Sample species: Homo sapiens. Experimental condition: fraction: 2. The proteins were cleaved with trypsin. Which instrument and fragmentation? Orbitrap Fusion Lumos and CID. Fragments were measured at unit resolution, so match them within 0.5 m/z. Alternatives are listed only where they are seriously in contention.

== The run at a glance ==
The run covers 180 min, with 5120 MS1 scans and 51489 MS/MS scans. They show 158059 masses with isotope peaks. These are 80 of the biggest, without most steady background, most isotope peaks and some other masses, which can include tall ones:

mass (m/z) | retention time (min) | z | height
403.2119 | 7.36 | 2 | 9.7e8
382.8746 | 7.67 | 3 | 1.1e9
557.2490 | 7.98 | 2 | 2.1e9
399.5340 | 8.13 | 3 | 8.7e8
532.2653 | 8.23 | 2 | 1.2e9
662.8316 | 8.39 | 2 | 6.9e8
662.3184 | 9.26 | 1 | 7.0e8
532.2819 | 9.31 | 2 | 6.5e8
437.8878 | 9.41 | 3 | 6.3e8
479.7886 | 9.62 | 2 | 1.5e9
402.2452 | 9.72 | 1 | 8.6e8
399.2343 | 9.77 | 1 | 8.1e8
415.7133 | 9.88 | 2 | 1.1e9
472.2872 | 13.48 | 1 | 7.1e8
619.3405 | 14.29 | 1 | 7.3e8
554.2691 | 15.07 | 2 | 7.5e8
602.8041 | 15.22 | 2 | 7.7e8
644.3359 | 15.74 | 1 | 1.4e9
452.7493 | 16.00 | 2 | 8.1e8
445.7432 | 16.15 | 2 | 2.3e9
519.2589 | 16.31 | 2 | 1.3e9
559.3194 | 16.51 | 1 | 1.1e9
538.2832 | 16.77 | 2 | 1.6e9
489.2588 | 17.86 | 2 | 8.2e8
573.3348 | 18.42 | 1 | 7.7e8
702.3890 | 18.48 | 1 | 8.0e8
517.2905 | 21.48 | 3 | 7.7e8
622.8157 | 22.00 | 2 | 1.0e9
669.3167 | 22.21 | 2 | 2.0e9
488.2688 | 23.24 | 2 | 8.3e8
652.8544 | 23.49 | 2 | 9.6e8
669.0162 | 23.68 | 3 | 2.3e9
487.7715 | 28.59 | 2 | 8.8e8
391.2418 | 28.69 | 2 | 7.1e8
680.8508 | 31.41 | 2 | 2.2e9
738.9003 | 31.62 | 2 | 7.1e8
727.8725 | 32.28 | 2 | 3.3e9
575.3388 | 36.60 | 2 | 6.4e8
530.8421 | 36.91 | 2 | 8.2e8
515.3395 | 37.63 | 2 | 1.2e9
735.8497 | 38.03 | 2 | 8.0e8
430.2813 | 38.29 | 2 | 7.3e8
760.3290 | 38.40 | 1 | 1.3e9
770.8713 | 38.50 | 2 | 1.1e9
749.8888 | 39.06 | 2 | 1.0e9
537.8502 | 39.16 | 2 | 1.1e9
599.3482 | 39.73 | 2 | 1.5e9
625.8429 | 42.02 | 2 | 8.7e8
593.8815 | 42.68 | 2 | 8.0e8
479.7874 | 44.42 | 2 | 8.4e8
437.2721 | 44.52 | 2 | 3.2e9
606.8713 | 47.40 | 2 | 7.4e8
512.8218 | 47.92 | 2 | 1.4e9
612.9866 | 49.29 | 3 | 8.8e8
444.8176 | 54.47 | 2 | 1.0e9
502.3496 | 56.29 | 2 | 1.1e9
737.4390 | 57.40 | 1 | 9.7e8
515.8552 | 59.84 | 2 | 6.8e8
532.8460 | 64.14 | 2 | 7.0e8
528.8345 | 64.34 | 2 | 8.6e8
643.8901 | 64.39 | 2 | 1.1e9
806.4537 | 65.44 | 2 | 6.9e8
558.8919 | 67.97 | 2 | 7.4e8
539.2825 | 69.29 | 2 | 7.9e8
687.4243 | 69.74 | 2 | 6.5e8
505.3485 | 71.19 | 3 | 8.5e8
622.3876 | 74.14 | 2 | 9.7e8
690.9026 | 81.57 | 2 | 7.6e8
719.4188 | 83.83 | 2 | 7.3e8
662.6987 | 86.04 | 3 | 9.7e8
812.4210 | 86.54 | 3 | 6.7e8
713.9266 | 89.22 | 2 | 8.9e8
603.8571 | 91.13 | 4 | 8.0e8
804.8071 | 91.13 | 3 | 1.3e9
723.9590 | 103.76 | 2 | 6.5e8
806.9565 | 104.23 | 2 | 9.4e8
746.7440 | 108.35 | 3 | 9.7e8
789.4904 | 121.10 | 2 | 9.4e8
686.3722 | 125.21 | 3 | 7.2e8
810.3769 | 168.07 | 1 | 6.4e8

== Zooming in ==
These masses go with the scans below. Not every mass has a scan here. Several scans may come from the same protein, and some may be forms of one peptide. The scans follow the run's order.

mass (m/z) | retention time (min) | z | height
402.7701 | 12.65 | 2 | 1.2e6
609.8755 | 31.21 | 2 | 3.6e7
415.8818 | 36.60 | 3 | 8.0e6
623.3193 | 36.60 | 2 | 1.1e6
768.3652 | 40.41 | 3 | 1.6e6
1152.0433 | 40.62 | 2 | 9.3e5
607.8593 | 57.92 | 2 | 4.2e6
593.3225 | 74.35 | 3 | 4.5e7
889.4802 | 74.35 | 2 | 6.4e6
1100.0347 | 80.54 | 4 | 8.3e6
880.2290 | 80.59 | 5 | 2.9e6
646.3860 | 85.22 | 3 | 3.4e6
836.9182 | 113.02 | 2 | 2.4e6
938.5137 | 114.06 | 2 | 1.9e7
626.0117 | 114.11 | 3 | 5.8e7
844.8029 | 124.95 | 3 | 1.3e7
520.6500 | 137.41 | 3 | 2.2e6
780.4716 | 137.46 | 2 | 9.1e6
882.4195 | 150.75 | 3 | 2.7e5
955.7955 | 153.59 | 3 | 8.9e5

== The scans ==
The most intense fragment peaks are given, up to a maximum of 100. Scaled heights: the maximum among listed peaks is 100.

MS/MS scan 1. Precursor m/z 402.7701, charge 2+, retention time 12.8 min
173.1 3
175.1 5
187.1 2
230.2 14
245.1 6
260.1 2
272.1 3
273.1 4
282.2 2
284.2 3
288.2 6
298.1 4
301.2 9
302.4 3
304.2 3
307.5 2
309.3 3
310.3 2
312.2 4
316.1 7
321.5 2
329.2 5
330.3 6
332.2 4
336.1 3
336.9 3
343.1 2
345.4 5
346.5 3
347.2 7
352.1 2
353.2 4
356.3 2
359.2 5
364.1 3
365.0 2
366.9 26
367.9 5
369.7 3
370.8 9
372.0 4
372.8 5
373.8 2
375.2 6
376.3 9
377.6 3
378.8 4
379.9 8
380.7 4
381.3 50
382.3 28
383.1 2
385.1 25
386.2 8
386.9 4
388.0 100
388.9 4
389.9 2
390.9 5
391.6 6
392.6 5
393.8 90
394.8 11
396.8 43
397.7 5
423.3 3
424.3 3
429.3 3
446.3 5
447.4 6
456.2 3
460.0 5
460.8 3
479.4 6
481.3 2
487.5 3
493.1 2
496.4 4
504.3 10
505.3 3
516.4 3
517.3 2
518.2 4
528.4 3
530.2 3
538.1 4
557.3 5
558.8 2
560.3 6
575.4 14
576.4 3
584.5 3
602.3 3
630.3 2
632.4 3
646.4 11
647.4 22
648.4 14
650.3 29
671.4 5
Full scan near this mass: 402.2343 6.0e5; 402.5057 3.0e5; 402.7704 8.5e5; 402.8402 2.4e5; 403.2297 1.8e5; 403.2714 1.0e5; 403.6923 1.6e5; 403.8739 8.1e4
Assignments: no ion series assigned
Hits: unknown

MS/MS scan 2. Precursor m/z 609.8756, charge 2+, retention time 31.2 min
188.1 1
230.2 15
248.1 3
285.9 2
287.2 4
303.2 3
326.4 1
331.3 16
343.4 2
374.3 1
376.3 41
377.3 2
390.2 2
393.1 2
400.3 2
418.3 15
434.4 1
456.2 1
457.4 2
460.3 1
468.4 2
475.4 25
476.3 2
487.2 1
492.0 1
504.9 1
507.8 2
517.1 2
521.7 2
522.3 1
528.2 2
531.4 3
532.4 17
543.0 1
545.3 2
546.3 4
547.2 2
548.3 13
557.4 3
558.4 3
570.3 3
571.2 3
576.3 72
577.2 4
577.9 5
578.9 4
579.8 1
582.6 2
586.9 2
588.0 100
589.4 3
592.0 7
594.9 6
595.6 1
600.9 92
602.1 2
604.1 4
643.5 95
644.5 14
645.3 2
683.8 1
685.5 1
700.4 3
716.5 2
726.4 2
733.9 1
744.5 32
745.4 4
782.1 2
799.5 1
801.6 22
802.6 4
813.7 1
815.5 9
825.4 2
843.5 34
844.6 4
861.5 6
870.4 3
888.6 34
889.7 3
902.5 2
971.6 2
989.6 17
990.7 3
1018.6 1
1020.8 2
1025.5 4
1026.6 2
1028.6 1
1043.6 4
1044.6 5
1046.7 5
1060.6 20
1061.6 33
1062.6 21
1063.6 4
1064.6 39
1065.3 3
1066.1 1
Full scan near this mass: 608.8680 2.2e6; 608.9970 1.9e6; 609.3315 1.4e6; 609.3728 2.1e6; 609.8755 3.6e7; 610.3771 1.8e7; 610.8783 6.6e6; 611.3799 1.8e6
Assignments: {"y1": 376.3, "y3": 546.3, "y4": 643.5, "y6": 801.6, "y7": 888.6, "b1": 331.3, "b2": 418.3, "b4": 576.3, "b7": 843.5, "a1": 303.2, "a2": 390.2, "a4": 548.3, "a6": 716.5, "a7": 815.5, "y2 or b3": 475.4, "y5 or b6": 744.5, "precursor-H2O²⁺": 600.9, "y1 13C": 377.3, "y3 13C": 547.2, "b4 13C": 577.2, "y4 13C": 644.5, "y6 13C": 802.6, "b7 13C": 844.6, "y7 13C": 889.7}
Hits:
1. [+229.1629]-TSGTPAVK[+229.1629] (99%)
Source protein: SH3 and PX domain-containing protein 2A (SH3PXD2A, Q5TCZ1)

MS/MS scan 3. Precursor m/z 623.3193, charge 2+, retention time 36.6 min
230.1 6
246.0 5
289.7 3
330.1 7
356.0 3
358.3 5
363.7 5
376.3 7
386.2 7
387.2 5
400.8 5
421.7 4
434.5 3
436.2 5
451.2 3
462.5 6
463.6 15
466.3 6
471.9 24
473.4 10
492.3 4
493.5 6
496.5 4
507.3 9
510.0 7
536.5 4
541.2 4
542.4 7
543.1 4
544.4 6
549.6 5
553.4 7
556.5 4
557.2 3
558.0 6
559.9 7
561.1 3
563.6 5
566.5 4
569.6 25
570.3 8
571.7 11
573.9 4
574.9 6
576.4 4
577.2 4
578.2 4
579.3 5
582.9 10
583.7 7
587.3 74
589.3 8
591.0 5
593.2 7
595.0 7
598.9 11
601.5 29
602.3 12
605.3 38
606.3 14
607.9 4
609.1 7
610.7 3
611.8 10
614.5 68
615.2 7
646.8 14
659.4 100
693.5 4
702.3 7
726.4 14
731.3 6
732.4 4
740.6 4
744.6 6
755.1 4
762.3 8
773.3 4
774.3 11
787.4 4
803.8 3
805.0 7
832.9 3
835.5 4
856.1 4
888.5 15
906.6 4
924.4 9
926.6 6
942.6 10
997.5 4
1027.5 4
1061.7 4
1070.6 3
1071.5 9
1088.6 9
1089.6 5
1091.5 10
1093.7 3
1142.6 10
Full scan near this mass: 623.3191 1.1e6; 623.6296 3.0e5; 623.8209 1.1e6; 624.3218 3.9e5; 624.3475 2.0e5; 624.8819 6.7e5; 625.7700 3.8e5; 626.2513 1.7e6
Assignments: {"y4": 587.3, "y5": 702.3, "y6": 888.5, "b1": 358.3, "b2": 544.4, "b3": 659.4, "b4": 787.4, "b5": 924.4, "b6": 1071.5, "y4-NH3": 570.3, "precursor-H2O²⁺": 614.5}
Hits:
1. [+229.1629]-QWDQHFR (95%)
Source protein: TNFAIP3-interacting protein 1 (TNIP1, Q15025)

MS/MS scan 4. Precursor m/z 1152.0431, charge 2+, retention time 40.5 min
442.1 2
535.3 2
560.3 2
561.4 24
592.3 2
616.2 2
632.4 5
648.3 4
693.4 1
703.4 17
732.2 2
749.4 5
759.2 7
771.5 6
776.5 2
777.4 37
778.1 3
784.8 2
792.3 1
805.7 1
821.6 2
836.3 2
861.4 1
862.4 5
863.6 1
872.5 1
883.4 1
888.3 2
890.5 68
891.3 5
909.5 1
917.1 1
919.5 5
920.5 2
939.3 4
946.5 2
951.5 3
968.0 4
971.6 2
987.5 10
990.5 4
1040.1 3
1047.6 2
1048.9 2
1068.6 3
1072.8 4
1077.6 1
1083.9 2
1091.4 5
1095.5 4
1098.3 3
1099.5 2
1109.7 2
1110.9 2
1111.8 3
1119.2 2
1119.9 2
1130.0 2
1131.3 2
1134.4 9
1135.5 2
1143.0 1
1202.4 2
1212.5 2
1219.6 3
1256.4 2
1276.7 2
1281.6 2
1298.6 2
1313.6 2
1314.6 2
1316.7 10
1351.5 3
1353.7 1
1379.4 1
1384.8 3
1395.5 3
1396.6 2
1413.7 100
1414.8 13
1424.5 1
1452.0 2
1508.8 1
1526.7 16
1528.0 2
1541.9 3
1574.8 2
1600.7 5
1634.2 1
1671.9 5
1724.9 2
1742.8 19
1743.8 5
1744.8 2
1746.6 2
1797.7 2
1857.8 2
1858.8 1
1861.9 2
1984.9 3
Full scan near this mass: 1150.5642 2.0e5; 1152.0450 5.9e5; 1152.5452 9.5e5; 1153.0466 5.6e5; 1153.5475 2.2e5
Assignments: {"y5": 535.3, "y6": 632.4, "y7": 703.4, "y9": 919.5, "y10": 990.5, "y11": 1091.4, "y12": 1219.6, "y13": 1316.7, "y14": 1413.7, "y15": 1526.7, "y17": 1742.8, "y18": 1857.8, "b3": 561.4, "b4": 648.3, "b5": 777.4, "b6": 890.5, "b7": 987.5, "b11": 1384.8, "b13": 1600.7, "b14": 1671.9, "b17": 1984.9, "b5-H2O": 759.2, "a5": 749.4, "a6": 862.4, "b6 13C": 891.3, "y9 13C": 920.5, "y14 13C": 1414.8, "y17 13C": 1743.8, "y18 13C": 1858.8}
Hits:
1. [+229.1629]-SEDSELPPQTASEAPSEGSR (99%)
Source protein: SH3 and PX domain-containing protein 2A (SH3PXD2A, Q5TCZ1)

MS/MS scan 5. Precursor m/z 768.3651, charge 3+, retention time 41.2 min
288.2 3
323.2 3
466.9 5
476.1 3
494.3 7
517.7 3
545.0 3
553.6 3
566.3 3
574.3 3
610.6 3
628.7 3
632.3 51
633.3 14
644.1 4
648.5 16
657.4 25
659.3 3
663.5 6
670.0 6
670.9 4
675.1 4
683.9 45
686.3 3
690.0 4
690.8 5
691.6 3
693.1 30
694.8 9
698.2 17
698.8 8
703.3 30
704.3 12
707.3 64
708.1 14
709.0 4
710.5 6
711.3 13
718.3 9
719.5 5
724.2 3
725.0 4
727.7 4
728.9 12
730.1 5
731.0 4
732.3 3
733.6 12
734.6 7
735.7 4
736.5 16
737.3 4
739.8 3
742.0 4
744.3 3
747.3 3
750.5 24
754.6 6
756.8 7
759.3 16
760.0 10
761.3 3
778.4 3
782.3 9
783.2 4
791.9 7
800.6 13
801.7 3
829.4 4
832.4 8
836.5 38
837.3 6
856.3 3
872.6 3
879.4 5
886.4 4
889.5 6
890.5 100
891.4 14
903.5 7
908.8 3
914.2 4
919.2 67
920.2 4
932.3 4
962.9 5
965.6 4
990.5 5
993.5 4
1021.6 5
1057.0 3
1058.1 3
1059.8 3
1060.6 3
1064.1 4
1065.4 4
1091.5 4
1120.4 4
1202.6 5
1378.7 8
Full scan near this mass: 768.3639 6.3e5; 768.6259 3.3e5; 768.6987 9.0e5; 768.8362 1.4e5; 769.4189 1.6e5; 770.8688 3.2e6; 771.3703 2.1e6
Same neutral mass as scan 4, in a different charge state. The peaks in common include that scan's b6, y6, y7, y10 and y11.
Assignments: {"y6": 632.3, "y7": 703.3, "y8": 832.4, "y10": 990.5, "y11": 1091.5, "y14²⁺": 707.3, "b6": 890.5, "b10²⁺": 657.4, "b11²⁺": 693.1, "b12²⁺": 736.5, "b14²⁺": 836.5, "y7-NH3": 686.3, "b5-H2O": 759.3, "b11-H2O²⁺": 683.9, "b10-H2O²⁺ or b4": 648.5, "y14-NH3²⁺ or y14-H2O²⁺": 698.8, "y9 or b16-H2O²⁺": 919.2, "y6 13C": 633.3, "y7 13C": 704.3, "b6 13C": 891.4}
Hits:
1. [+229.1629]-SEDSELPPQTASEAPSEGSR (99%)
Source protein: SH3 and PX domain-containing protein 2A (SH3PXD2A, Q5TCZ1)

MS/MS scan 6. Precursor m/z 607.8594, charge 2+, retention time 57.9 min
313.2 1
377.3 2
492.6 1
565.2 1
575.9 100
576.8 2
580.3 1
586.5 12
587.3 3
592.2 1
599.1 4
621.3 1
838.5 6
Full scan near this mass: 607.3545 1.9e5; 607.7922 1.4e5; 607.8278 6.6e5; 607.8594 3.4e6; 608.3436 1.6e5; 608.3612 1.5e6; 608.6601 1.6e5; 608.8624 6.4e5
Assignments: {"y8": 838.5, "precursor-H2O²⁺": 599.1}
Hits:
1. [+229.1629]-M[+15.9949]PVGSPLLR (60%)
Source protein: Large ribosomal subunit protein mL66 (MRPS18A, Q9NVS2), if the peptide is right

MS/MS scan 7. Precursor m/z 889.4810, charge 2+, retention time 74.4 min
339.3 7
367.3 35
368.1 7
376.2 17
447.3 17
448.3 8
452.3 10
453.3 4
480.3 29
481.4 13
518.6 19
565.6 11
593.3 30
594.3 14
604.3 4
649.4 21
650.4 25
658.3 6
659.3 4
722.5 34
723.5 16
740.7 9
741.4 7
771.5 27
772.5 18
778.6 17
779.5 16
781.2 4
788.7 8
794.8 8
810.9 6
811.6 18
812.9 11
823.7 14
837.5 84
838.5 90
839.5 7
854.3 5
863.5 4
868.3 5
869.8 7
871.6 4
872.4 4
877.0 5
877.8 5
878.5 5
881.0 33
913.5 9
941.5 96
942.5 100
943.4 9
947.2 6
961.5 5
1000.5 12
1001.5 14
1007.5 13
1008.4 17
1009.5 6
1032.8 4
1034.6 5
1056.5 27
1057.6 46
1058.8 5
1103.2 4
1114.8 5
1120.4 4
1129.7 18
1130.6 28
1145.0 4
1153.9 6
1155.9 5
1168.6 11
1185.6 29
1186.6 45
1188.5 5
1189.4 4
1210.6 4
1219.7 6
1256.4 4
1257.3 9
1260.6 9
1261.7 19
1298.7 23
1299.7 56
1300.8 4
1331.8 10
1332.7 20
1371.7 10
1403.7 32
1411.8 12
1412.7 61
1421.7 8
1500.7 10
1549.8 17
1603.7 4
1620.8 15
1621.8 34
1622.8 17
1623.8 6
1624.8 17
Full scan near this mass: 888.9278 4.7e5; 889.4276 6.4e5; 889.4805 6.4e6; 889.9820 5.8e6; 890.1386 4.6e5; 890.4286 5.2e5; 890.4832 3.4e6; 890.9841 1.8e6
Assignments: {"y1": 376.2, "y2": 447.3, "y4": 649.4, "y5": 778.6, "y6": 941.5, "y7": 1056.5, "y8": 1185.6, "y9": 1298.7, "y10": 1411.8, "b1": 367.3, "b2": 480.3, "b4": 722.5, "b5": 837.5, "b6": 1000.5, "b7": 1129.7, "b8": 1260.6, "b9": 1331.8, "y8-NH3": 1168.6, "a1": 339.3, "a2": 452.3, "b3 or y8²⁺": 593.3, "b1 13C": 368.1, "b4 13C": 723.5}
Hits:
1. [+229.1629]-HLLEDYEMAAK[+229.1629] (99%)
Source protein: N-alpha-acetyltransferase 15, NatA auxiliary subunit (NAA15, Q9BXJ9)

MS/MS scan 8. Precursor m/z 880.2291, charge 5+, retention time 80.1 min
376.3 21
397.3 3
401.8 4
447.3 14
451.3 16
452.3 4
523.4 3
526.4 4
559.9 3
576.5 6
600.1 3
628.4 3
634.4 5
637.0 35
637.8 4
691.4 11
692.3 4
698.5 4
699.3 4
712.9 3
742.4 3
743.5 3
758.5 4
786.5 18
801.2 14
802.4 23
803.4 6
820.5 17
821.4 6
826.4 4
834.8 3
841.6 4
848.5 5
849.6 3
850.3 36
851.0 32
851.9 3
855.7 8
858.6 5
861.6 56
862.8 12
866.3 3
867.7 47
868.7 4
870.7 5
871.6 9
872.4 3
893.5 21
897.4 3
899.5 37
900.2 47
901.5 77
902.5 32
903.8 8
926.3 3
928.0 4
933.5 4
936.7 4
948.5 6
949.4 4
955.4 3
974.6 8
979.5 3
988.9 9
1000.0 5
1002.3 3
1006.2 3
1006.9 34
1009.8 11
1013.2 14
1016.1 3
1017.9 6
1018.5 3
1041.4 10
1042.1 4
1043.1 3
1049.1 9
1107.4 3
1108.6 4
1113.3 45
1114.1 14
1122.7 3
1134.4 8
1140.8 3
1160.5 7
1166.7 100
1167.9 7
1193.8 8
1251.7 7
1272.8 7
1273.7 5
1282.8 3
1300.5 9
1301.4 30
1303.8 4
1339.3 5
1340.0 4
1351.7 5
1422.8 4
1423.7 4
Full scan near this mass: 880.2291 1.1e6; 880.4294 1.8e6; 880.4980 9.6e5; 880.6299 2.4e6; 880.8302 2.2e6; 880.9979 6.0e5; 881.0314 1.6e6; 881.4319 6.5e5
Assignments: {"y1": 376.3, "y2": 447.3, "y3": 576.5, "y4": 691.4, "y5": 820.5, "y6": 933.5, "y9": 1272.8, "y9²⁺": 637.0, "y13²⁺": 851.0, "y14²⁺": 899.5, "y16²⁺": 1013.2, "y23²⁺": 1422.8, "y29³⁺": 1166.7, "b4": 634.4, "b6": 802.4, "b7": 901.5, "b7²⁺": 451.3, "b19²⁺": 1122.7, "b22²⁺": 1300.5, "b18-H2O²⁺": 1049.1, "y4 13C": 692.3, "y5 13C": 821.4, "b7 13C": 902.5, "y9 13C": 1273.7}
Hits:
1. [+229.1629]-STSEPAVPPEEAEPHTEPEEQVPVEAEPQNIEDEAK[+229.1629] (99%)
Source protein: Aspartyl/asparaginyl beta-hydroxylase (ASPH, Q12797)

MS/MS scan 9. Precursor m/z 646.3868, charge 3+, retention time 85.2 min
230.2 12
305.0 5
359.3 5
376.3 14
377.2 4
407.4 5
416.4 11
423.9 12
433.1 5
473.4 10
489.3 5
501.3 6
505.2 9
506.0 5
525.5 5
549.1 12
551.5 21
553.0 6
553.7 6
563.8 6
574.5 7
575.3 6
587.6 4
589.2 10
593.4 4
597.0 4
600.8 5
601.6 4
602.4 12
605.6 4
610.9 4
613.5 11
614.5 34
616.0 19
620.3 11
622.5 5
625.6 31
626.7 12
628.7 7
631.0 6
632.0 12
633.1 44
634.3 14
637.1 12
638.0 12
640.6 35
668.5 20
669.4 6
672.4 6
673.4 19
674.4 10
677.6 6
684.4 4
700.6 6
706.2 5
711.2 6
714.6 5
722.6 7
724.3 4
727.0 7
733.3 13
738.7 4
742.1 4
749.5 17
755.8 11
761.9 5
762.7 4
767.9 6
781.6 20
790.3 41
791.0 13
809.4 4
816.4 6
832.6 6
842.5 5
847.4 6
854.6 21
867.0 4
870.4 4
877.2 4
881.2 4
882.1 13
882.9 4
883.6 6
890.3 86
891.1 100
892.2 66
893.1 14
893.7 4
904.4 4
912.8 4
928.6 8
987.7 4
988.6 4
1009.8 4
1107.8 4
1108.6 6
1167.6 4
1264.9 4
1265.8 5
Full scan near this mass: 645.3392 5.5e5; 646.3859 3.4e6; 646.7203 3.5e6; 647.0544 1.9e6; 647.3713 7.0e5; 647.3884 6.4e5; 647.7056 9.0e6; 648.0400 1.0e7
Assignments: {"y1": 376.3, "y3²⁺": 423.9, "y4": 1009.8, "y5²⁺": 549.1, "y7": 1264.9, "y7²⁺": 633.1, "y8²⁺": 668.5, "y10²⁺": 790.3, "b2": 416.4, "b3": 602.4, "b4": 673.4, "b7": 928.6, "b10²⁺": 781.6, "precursor-H2O³⁺": 640.6, "y1 13C": 377.2, "b4 13C": 674.4}
Hits:
1. [+229.1629]-EGWAPASYLK[+229.1629]K[+229.1629] (99%)
Source protein: SH3 and PX domain-containing protein 2A (SH3PXD2A, Q5TCZ1) (or a close relative)

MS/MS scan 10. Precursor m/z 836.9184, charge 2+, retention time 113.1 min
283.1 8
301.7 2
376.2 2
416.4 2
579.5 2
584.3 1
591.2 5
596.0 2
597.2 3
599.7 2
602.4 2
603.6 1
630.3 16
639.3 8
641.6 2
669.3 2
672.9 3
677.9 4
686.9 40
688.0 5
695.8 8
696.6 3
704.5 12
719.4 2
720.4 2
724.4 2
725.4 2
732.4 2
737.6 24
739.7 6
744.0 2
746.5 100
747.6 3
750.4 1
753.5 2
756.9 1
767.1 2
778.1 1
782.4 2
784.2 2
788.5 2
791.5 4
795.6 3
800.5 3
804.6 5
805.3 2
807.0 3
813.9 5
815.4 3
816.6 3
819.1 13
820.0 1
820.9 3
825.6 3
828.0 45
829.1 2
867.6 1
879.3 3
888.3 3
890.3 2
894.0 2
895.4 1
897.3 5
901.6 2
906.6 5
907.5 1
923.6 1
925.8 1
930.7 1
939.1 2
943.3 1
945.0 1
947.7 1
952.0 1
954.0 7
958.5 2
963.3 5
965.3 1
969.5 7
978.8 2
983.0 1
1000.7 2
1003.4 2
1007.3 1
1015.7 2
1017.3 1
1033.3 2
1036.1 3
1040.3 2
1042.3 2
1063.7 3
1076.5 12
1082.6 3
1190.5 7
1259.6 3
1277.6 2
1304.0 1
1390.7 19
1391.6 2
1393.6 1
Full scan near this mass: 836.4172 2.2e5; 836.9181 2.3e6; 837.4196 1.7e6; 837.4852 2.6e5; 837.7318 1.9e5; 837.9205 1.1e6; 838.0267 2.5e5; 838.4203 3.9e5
Assignments: {"y2": 283.1, "y5": 597.2, "y9": 969.5, "y10": 1082.6, "b3": 591.2, "b4": 704.5, "b5": 791.5, "b6": 906.6, "b7": 963.3, "b8": 1076.5, "b9": 1190.5, "b11": 1390.7, "b6-H2O": 888.3, "b10-H2O": 1259.6, "precursor-H2O²⁺": 828.0, "b6 13C": 907.5, "b11 13C": 1391.6}
Hits:
1. [+229.1629]-ETMLSDGLNSLTY (99%)
Source protein: Beta-1,4-galactosyltransferase 1 (B4GALT1, P15291)

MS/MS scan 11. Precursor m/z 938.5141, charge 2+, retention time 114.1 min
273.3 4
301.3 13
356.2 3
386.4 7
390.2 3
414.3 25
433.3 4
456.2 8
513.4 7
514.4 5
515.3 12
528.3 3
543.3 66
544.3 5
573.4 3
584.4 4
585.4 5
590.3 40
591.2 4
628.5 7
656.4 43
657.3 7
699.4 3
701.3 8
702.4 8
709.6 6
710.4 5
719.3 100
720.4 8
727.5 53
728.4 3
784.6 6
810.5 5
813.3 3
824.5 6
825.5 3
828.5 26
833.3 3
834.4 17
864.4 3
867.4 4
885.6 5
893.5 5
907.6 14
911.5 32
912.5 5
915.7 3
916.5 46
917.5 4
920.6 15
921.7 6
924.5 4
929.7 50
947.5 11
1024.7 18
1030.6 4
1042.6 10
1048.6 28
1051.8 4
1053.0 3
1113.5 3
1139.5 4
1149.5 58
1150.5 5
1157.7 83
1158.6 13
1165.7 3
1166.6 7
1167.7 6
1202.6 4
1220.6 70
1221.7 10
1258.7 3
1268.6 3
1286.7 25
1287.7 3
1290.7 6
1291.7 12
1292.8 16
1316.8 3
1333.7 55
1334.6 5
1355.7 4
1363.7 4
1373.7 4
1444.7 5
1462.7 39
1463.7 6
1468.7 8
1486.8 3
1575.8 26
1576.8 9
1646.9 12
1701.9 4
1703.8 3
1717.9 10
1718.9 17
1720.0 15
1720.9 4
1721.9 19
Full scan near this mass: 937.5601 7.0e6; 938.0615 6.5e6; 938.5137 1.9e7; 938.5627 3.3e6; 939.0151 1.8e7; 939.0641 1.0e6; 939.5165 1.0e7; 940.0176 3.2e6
Assignments: {"y3": 390.2, "y5": 590.3, "y6": 719.3, "y7": 834.4, "y8": 947.5, "y9": 1048.6, "y10": 1149.5, "y11": 1220.6, "y12": 1333.7, "y13": 1462.7, "y14": 1575.8, "b1": 301.3, "b2": 414.3, "b3": 543.3, "b4": 656.4, "b5": 727.5, "b6": 828.5, "b8": 1042.6, "b9": 1157.7, "b10": 1286.7, "b11": 1373.7, "b12": 1486.8, "b14": 1701.9, "y5-NH3": 573.4, "y6-H2O": 701.3, "y6-NH3": 702.4, "y9-H2O": 1030.6, "y11-H2O": 1202.6, "y12-NH3": 1316.8, "y13-H2O": 1444.7, "b5-H2O": 709.6, "b6-H2O": 810.5, "b7-H2O": 911.5, "b8-H2O": 1024.7, "b10-H2O": 1268.6, "b11-H2O": 1355.7, "b12-H2O": 1468.7, "a1": 273.3, "a2": 386.4, "a3": 515.3, "a4": 628.5, "a5": 699.4, "precursor-H2O²⁺": 929.7, "b3 13C": 544.3, "y5 13C": 591.2, "b4 13C": 657.3, "y6 13C": 720.4, "b5 13C": 728.4, "b7-H2O 13C": 912.5, "y10 13C": 1150.5, "b9 13C": 1158.6, "y11 13C": 1221.7, "b10 13C": 1287.7, "y12 13C": 1334.6, "y13 13C": 1463.7, "y14 13C": 1576.8}
Hits:
1. [+229.1629]-AIELATTLDESLTNR (99%)
Source protein: N-alpha-acetyltransferase 15, NatA auxiliary subunit (NAA15, Q9BXJ9)

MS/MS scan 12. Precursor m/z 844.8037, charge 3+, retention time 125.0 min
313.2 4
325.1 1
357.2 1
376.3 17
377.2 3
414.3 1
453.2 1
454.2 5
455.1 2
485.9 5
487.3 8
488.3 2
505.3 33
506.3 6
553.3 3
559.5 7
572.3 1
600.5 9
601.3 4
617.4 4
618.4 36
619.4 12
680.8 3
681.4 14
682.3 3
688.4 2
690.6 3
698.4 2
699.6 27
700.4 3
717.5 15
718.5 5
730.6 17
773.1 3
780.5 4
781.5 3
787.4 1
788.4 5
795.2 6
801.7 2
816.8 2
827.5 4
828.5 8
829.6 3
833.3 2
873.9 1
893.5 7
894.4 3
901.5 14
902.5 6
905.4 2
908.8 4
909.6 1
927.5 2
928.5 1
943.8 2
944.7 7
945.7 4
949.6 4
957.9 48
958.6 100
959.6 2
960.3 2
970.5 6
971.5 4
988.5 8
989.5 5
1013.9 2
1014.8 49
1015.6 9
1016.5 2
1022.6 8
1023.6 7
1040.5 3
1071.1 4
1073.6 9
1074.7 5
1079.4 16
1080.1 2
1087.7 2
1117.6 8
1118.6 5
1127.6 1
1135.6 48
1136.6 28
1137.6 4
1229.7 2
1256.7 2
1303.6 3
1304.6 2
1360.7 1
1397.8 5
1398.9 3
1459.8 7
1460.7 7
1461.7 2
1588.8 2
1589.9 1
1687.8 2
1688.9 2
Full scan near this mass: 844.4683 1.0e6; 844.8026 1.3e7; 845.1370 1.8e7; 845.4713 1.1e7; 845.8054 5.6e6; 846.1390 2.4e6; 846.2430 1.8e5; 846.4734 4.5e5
Assignments: {"y1": 376.3, "y2": 505.3, "y3": 618.4, "y4": 717.5, "y6": 944.7, "y7": 1073.6, "y9": 1229.7, "y11": 1397.8, "y11²⁺": 699.6, "y12²⁺": 773.1, "b5": 788.4, "b6": 901.5, "b7": 988.5, "b8": 1135.6, "b10": 1303.6, "b11": 1360.7, "b12": 1459.8, "b12²⁺": 730.6, "b13": 1588.8, "b14": 1687.8, "b16²⁺": 957.9, "b17²⁺": 1014.8, "b18²⁺": 1079.4, "y2-H2O": 487.3, "y3-H2O": 600.5, "y5-H2O": 827.5, "y5-NH3": 828.5, "b7-H2O": 970.5, "b8-H2O": 1117.6, "y1 13C": 377.2, "y2 13C": 506.3, "y3-H2O 13C": 601.3, "y3 13C": 619.4, "y4 13C": 718.5, "y5-NH3 13C": 829.6, "b6 13C": 902.5, "y6 13C": 945.7, "b7 13C": 989.5, "y7 13C": 1074.7, "b8 13C": 1136.6, "b10 13C": 1304.6, "y11 13C": 1398.9, "b12 13C": 1460.7, "b13 13C": 1589.9, "b14 13C": 1688.9}
Hits:
1. [+229.1629]-VQDSEISFPAGVEVQVLEK[+229.1629] (99%)
Source protein: SH3 and PX domain-containing protein 2A (SH3PXD2A, Q5TCZ1)

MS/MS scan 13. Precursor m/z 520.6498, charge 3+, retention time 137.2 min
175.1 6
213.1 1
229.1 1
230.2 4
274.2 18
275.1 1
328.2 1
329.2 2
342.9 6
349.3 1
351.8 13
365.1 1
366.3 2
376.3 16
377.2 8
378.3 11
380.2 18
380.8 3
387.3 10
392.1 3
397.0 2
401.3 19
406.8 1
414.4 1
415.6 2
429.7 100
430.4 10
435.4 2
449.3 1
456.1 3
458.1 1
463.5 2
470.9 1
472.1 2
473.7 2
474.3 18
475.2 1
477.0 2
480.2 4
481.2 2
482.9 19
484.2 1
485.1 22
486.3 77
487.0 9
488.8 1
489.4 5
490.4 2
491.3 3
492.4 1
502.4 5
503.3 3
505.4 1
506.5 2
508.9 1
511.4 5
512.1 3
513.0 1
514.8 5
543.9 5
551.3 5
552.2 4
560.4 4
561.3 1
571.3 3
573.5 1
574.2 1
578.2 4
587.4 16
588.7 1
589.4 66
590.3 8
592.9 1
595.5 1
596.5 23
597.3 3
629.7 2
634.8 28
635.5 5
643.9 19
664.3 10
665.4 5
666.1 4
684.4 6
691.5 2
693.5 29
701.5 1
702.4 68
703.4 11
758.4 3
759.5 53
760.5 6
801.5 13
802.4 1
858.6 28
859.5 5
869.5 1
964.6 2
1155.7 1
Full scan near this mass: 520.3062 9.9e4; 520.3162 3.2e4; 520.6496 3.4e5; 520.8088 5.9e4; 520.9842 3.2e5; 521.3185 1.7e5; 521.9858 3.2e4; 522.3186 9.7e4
Assignments: {"y1": 175.1, "y2": 274.2, "y3": 387.3, "y4": 474.3, "y5": 589.4, "y6": 702.4, "y6²⁺": 351.8, "y7": 801.5, "y7²⁺": 401.3, "y8²⁺": 482.9, "b4": 596.5, "b5": 759.5, "b6": 858.6, "b6²⁺": 429.7, "b7²⁺": 486.3, "b8²⁺": 543.9, "b9²⁺": 587.4, "b10²⁺": 643.9, "b11²⁺": 693.5, "y5-H2O": 571.3, "b10-H2O²⁺": 634.8, "y4 13C": 475.2, "y5 13C": 590.3, "b4 13C": 597.3, "y6 13C": 703.4, "b5 13C": 760.5, "y7 13C": 802.4, "b6 13C": 859.5}
Hits:
1. [+229.1629]-VPGLYVIDSIVR (99%)
Source protein: SR-related and CTD-associated factor 4 (SCAF4, O95104) (or a close relative)

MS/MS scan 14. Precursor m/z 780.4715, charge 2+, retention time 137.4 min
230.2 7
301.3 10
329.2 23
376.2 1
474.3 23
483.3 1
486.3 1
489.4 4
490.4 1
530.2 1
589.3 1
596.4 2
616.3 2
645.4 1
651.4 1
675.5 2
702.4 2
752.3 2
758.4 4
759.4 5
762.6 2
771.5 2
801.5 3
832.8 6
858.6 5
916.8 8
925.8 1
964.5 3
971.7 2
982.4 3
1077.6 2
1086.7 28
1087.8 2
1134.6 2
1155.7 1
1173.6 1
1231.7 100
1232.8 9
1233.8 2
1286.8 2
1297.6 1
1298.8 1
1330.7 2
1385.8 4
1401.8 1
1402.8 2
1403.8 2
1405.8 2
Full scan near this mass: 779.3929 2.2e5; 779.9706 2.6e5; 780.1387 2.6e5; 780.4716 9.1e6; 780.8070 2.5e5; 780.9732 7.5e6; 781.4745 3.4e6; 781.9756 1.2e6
Same neutral mass as scan 13, at another charge and at about the same time. Recurring here: scan 13's b4, b5, b6, y4, y6 and y7.
Assignments: {"y4": 474.3, "y6": 702.4, "y7": 801.5, "y8": 964.5, "y10": 1134.6, "y11": 1231.7, "y11²⁺": 616.3, "b1": 329.2, "b3": 483.3, "b4": 596.4, "b5": 759.4, "b6": 858.6, "b7": 971.7, "b8": 1086.7, "b9": 1173.6, "b11": 1385.8, "b9-H2O": 1155.7, "a1": 301.3, "precursor-H2O²⁺": 771.5, "b8 13C": 1087.8, "y11 13C": 1232.8}
Hits:
1. [+229.1629]-VPGLYVIDSIVR (99%)
Source protein: SR-related and CTD-associated factor 4 (SCAF4, O95104) (or a close relative)

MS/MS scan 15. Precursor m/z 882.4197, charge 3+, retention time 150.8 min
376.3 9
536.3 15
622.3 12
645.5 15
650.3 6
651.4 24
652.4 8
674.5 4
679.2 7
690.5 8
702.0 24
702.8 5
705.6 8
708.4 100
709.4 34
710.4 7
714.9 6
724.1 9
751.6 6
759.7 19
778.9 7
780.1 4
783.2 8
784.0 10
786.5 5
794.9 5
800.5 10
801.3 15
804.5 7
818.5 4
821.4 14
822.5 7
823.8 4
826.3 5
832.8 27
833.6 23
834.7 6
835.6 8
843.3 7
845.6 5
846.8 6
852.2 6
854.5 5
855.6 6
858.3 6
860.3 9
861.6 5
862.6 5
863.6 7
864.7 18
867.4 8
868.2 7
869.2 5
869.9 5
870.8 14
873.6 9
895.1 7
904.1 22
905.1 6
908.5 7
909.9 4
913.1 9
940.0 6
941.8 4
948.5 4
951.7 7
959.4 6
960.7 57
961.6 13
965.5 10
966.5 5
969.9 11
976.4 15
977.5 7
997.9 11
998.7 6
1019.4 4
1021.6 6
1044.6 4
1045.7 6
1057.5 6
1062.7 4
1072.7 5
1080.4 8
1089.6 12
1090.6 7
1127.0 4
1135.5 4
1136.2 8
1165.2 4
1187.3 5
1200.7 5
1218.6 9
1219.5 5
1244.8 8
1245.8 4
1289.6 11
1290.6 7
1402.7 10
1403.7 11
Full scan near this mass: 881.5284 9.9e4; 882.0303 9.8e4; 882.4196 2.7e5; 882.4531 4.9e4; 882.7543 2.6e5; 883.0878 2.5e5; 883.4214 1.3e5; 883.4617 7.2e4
Assignments: {"y1": 376.3, "y2": 536.3, "y3": 651.4, "y4": 708.4, "y5": 821.4, "y6": 908.5, "y7": 965.5, "y8": 1080.4, "y9²⁺": 622.3, "y12²⁺": 778.9, "b8": 976.4, "b9": 1089.6, "b10": 1218.6, "b11": 1289.6, "b11²⁺": 645.5, "b12": 1402.7, "b12²⁺": 702.0, "b16²⁺": 913.1, "b17²⁺": 969.9, "b18²⁺": 997.9, "b20²⁺": 1135.5, "b8-NH3": 959.4, "b16-H2O²⁺": 904.1, "b17-H2O²⁺": 960.7, "b7-NH3 or b15-H2O²⁺": 860.3, "y3 13C": 652.4, "y4 13C": 709.4, "y5 13C": 822.5, "y7 13C": 966.5, "b8 13C": 977.5, "b9 13C": 1090.6, "b10 13C": 1219.5, "b11 13C": 1290.6, "b12 13C": 1403.7}
Hits:
1. NLQTC[+57.0215]MEVLEALYDGSLGDC[+57.0215]K[+229.1629] (99%)
Source protein: N-alpha-acetyltransferase 15, NatA auxiliary subunit (NAA15, Q9BXJ9)

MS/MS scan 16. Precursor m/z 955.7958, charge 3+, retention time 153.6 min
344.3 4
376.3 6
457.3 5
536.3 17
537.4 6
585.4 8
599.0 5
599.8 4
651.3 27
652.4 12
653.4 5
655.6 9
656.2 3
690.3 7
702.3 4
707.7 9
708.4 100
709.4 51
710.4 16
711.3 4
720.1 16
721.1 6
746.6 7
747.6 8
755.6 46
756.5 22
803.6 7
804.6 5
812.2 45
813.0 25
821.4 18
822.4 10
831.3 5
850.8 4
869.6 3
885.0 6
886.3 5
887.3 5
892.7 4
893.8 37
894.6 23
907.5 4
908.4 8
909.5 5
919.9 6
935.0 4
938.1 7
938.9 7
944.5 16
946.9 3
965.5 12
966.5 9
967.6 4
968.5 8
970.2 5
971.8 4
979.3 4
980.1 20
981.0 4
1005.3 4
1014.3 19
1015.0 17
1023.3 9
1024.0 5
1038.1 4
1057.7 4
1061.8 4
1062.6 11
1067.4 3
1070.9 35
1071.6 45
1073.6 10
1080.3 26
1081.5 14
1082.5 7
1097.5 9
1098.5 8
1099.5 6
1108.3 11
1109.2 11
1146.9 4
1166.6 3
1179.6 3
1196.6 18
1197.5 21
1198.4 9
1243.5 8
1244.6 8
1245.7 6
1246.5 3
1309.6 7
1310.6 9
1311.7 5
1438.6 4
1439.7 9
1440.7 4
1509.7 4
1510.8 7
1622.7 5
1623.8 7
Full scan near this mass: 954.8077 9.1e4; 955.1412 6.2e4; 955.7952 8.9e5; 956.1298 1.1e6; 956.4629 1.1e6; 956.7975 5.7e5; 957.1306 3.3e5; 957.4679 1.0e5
Relative to scan 15, the neutral mass is about 220.13 Da heavier. Recurring here: that scan's y1, y2, y3, y4, y5, y6 and y7. Shifted by that mass, divided by the ion's charge: that scan's b8 to 1196.6, b9 to 1309.6, b10 to 1438.6, b11 to 1509.7, b11²⁺ to 755.6.
Assignments: {"y1": 376.3, "y2": 536.3, "y3": 651.3, "y4": 708.4, "y5": 821.4, "y6": 908.4, "y7": 965.5, "y9": 1243.5, "y16²⁺": 1015.0, "b1": 344.3, "b2": 457.3, "b3": 585.4, "b6": 968.5, "b7": 1097.5, "b8": 1196.6, "b9": 1309.6, "b9²⁺": 655.6, "b10": 1438.6, "b10²⁺": 720.1, "b11": 1509.7, "b11²⁺": 755.6, "b12²⁺": 812.2, "b13²⁺": 893.8, "b16²⁺": 1023.3, "b18²⁺": 1108.3, "b17-H2O²⁺": 1070.9, "y2 13C": 537.4, "y3 13C": 652.4, "y4 13C": 709.4, "y5 13C": 822.4, "y6 13C": 909.5, "y7 13C": 966.5}
Hits:
1. [+229.1629]-NLQTC[+47.9847]MEVLEALYDGSLGDC[+57.0215]K[+229.1629] (85%)
Source protein: N-alpha-acetyltransferase 15, NatA auxiliary subunit (NAA15, Q9BXJ9)

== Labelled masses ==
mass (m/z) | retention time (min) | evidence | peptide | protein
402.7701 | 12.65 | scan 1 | unknown | -
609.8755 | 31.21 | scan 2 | [+229.1629]-TSGTPAVK[+229.1629] | SH3PXD2A
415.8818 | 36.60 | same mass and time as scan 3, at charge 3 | [+229.1629]-QWDQHFR | TNIP1
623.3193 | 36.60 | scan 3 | [+229.1629]-QWDQHFR | TNIP1
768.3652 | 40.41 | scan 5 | [+229.1629]-SEDSELPPQTASEAPSEGSR | SH3PXD2A
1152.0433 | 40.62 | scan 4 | [+229.1629]-SEDSELPPQTASEAPSEGSR | SH3PXD2A
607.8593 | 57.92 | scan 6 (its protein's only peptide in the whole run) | [+229.1629]-M[+15.9949]PVGSPLLR (uncertain) | MRPS18A, if the peptide is right (rests on one peptide)
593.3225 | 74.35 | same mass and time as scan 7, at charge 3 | [+229.1629]-HLLEDYEMAAK[+229.1629] | NAA15
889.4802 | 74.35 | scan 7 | [+229.1629]-HLLEDYEMAAK[+229.1629] | NAA15
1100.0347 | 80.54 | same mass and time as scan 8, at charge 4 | [+229.1629]-STSEPAVPPEEAEPHTEPEEQVPVEAEPQNIEDEAK[+229.1629] | ASPH
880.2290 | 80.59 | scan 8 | [+229.1629]-STSEPAVPPEEAEPHTEPEEQVPVEAEPQNIEDEAK[+229.1629] | ASPH
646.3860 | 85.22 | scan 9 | [+229.1629]-EGWAPASYLK[+229.1629]K[+229.1629] | SH3PXD2A (or a close relative)
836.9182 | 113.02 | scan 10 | [+229.1629]-ETMLSDGLNSLTY | B4GALT1
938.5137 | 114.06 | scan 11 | [+229.1629]-AIELATTLDESLTNR | NAA15
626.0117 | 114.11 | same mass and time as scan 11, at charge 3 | [+229.1629]-AIELATTLDESLTNR | NAA15
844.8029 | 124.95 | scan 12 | [+229.1629]-VQDSEISFPAGVEVQVLEK[+229.1629] | SH3PXD2A
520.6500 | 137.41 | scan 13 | [+229.1629]-VPGLYVIDSIVR | SCAF4 (or a close relative)
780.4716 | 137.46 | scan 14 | [+229.1629]-VPGLYVIDSIVR | SCAF4 (or a close relative)
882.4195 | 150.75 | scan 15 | NLQTC[+57.0215]MEVLEALYDGSLGDC[+57.0215]K[+229.1629] | NAA15
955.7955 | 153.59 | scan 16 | [+229.1629]-NLQTC[+47.9847]MEVLEALYDGSLGDC[+57.0215]K[+229.1629] | NAA15

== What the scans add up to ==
- Scans 2, 4, 5, 9 and 12: 4 peptides of SH3 and PX domain-containing protein 2A (SH3PXD2A, Q5TCZ1). These scans cover residues 312-322, 797-816, 854-872 and 960-967 of its 1133 residues. 1 of the peptides could also come from a close relative.
- Scans 7, 11, 15 and 16: 3 peptides of N-alpha-acetyltransferase 15, NatA auxiliary subunit (NAA15, Q9BXJ9). These scans cover residues 159-169 and 783-818 of its 866 residues.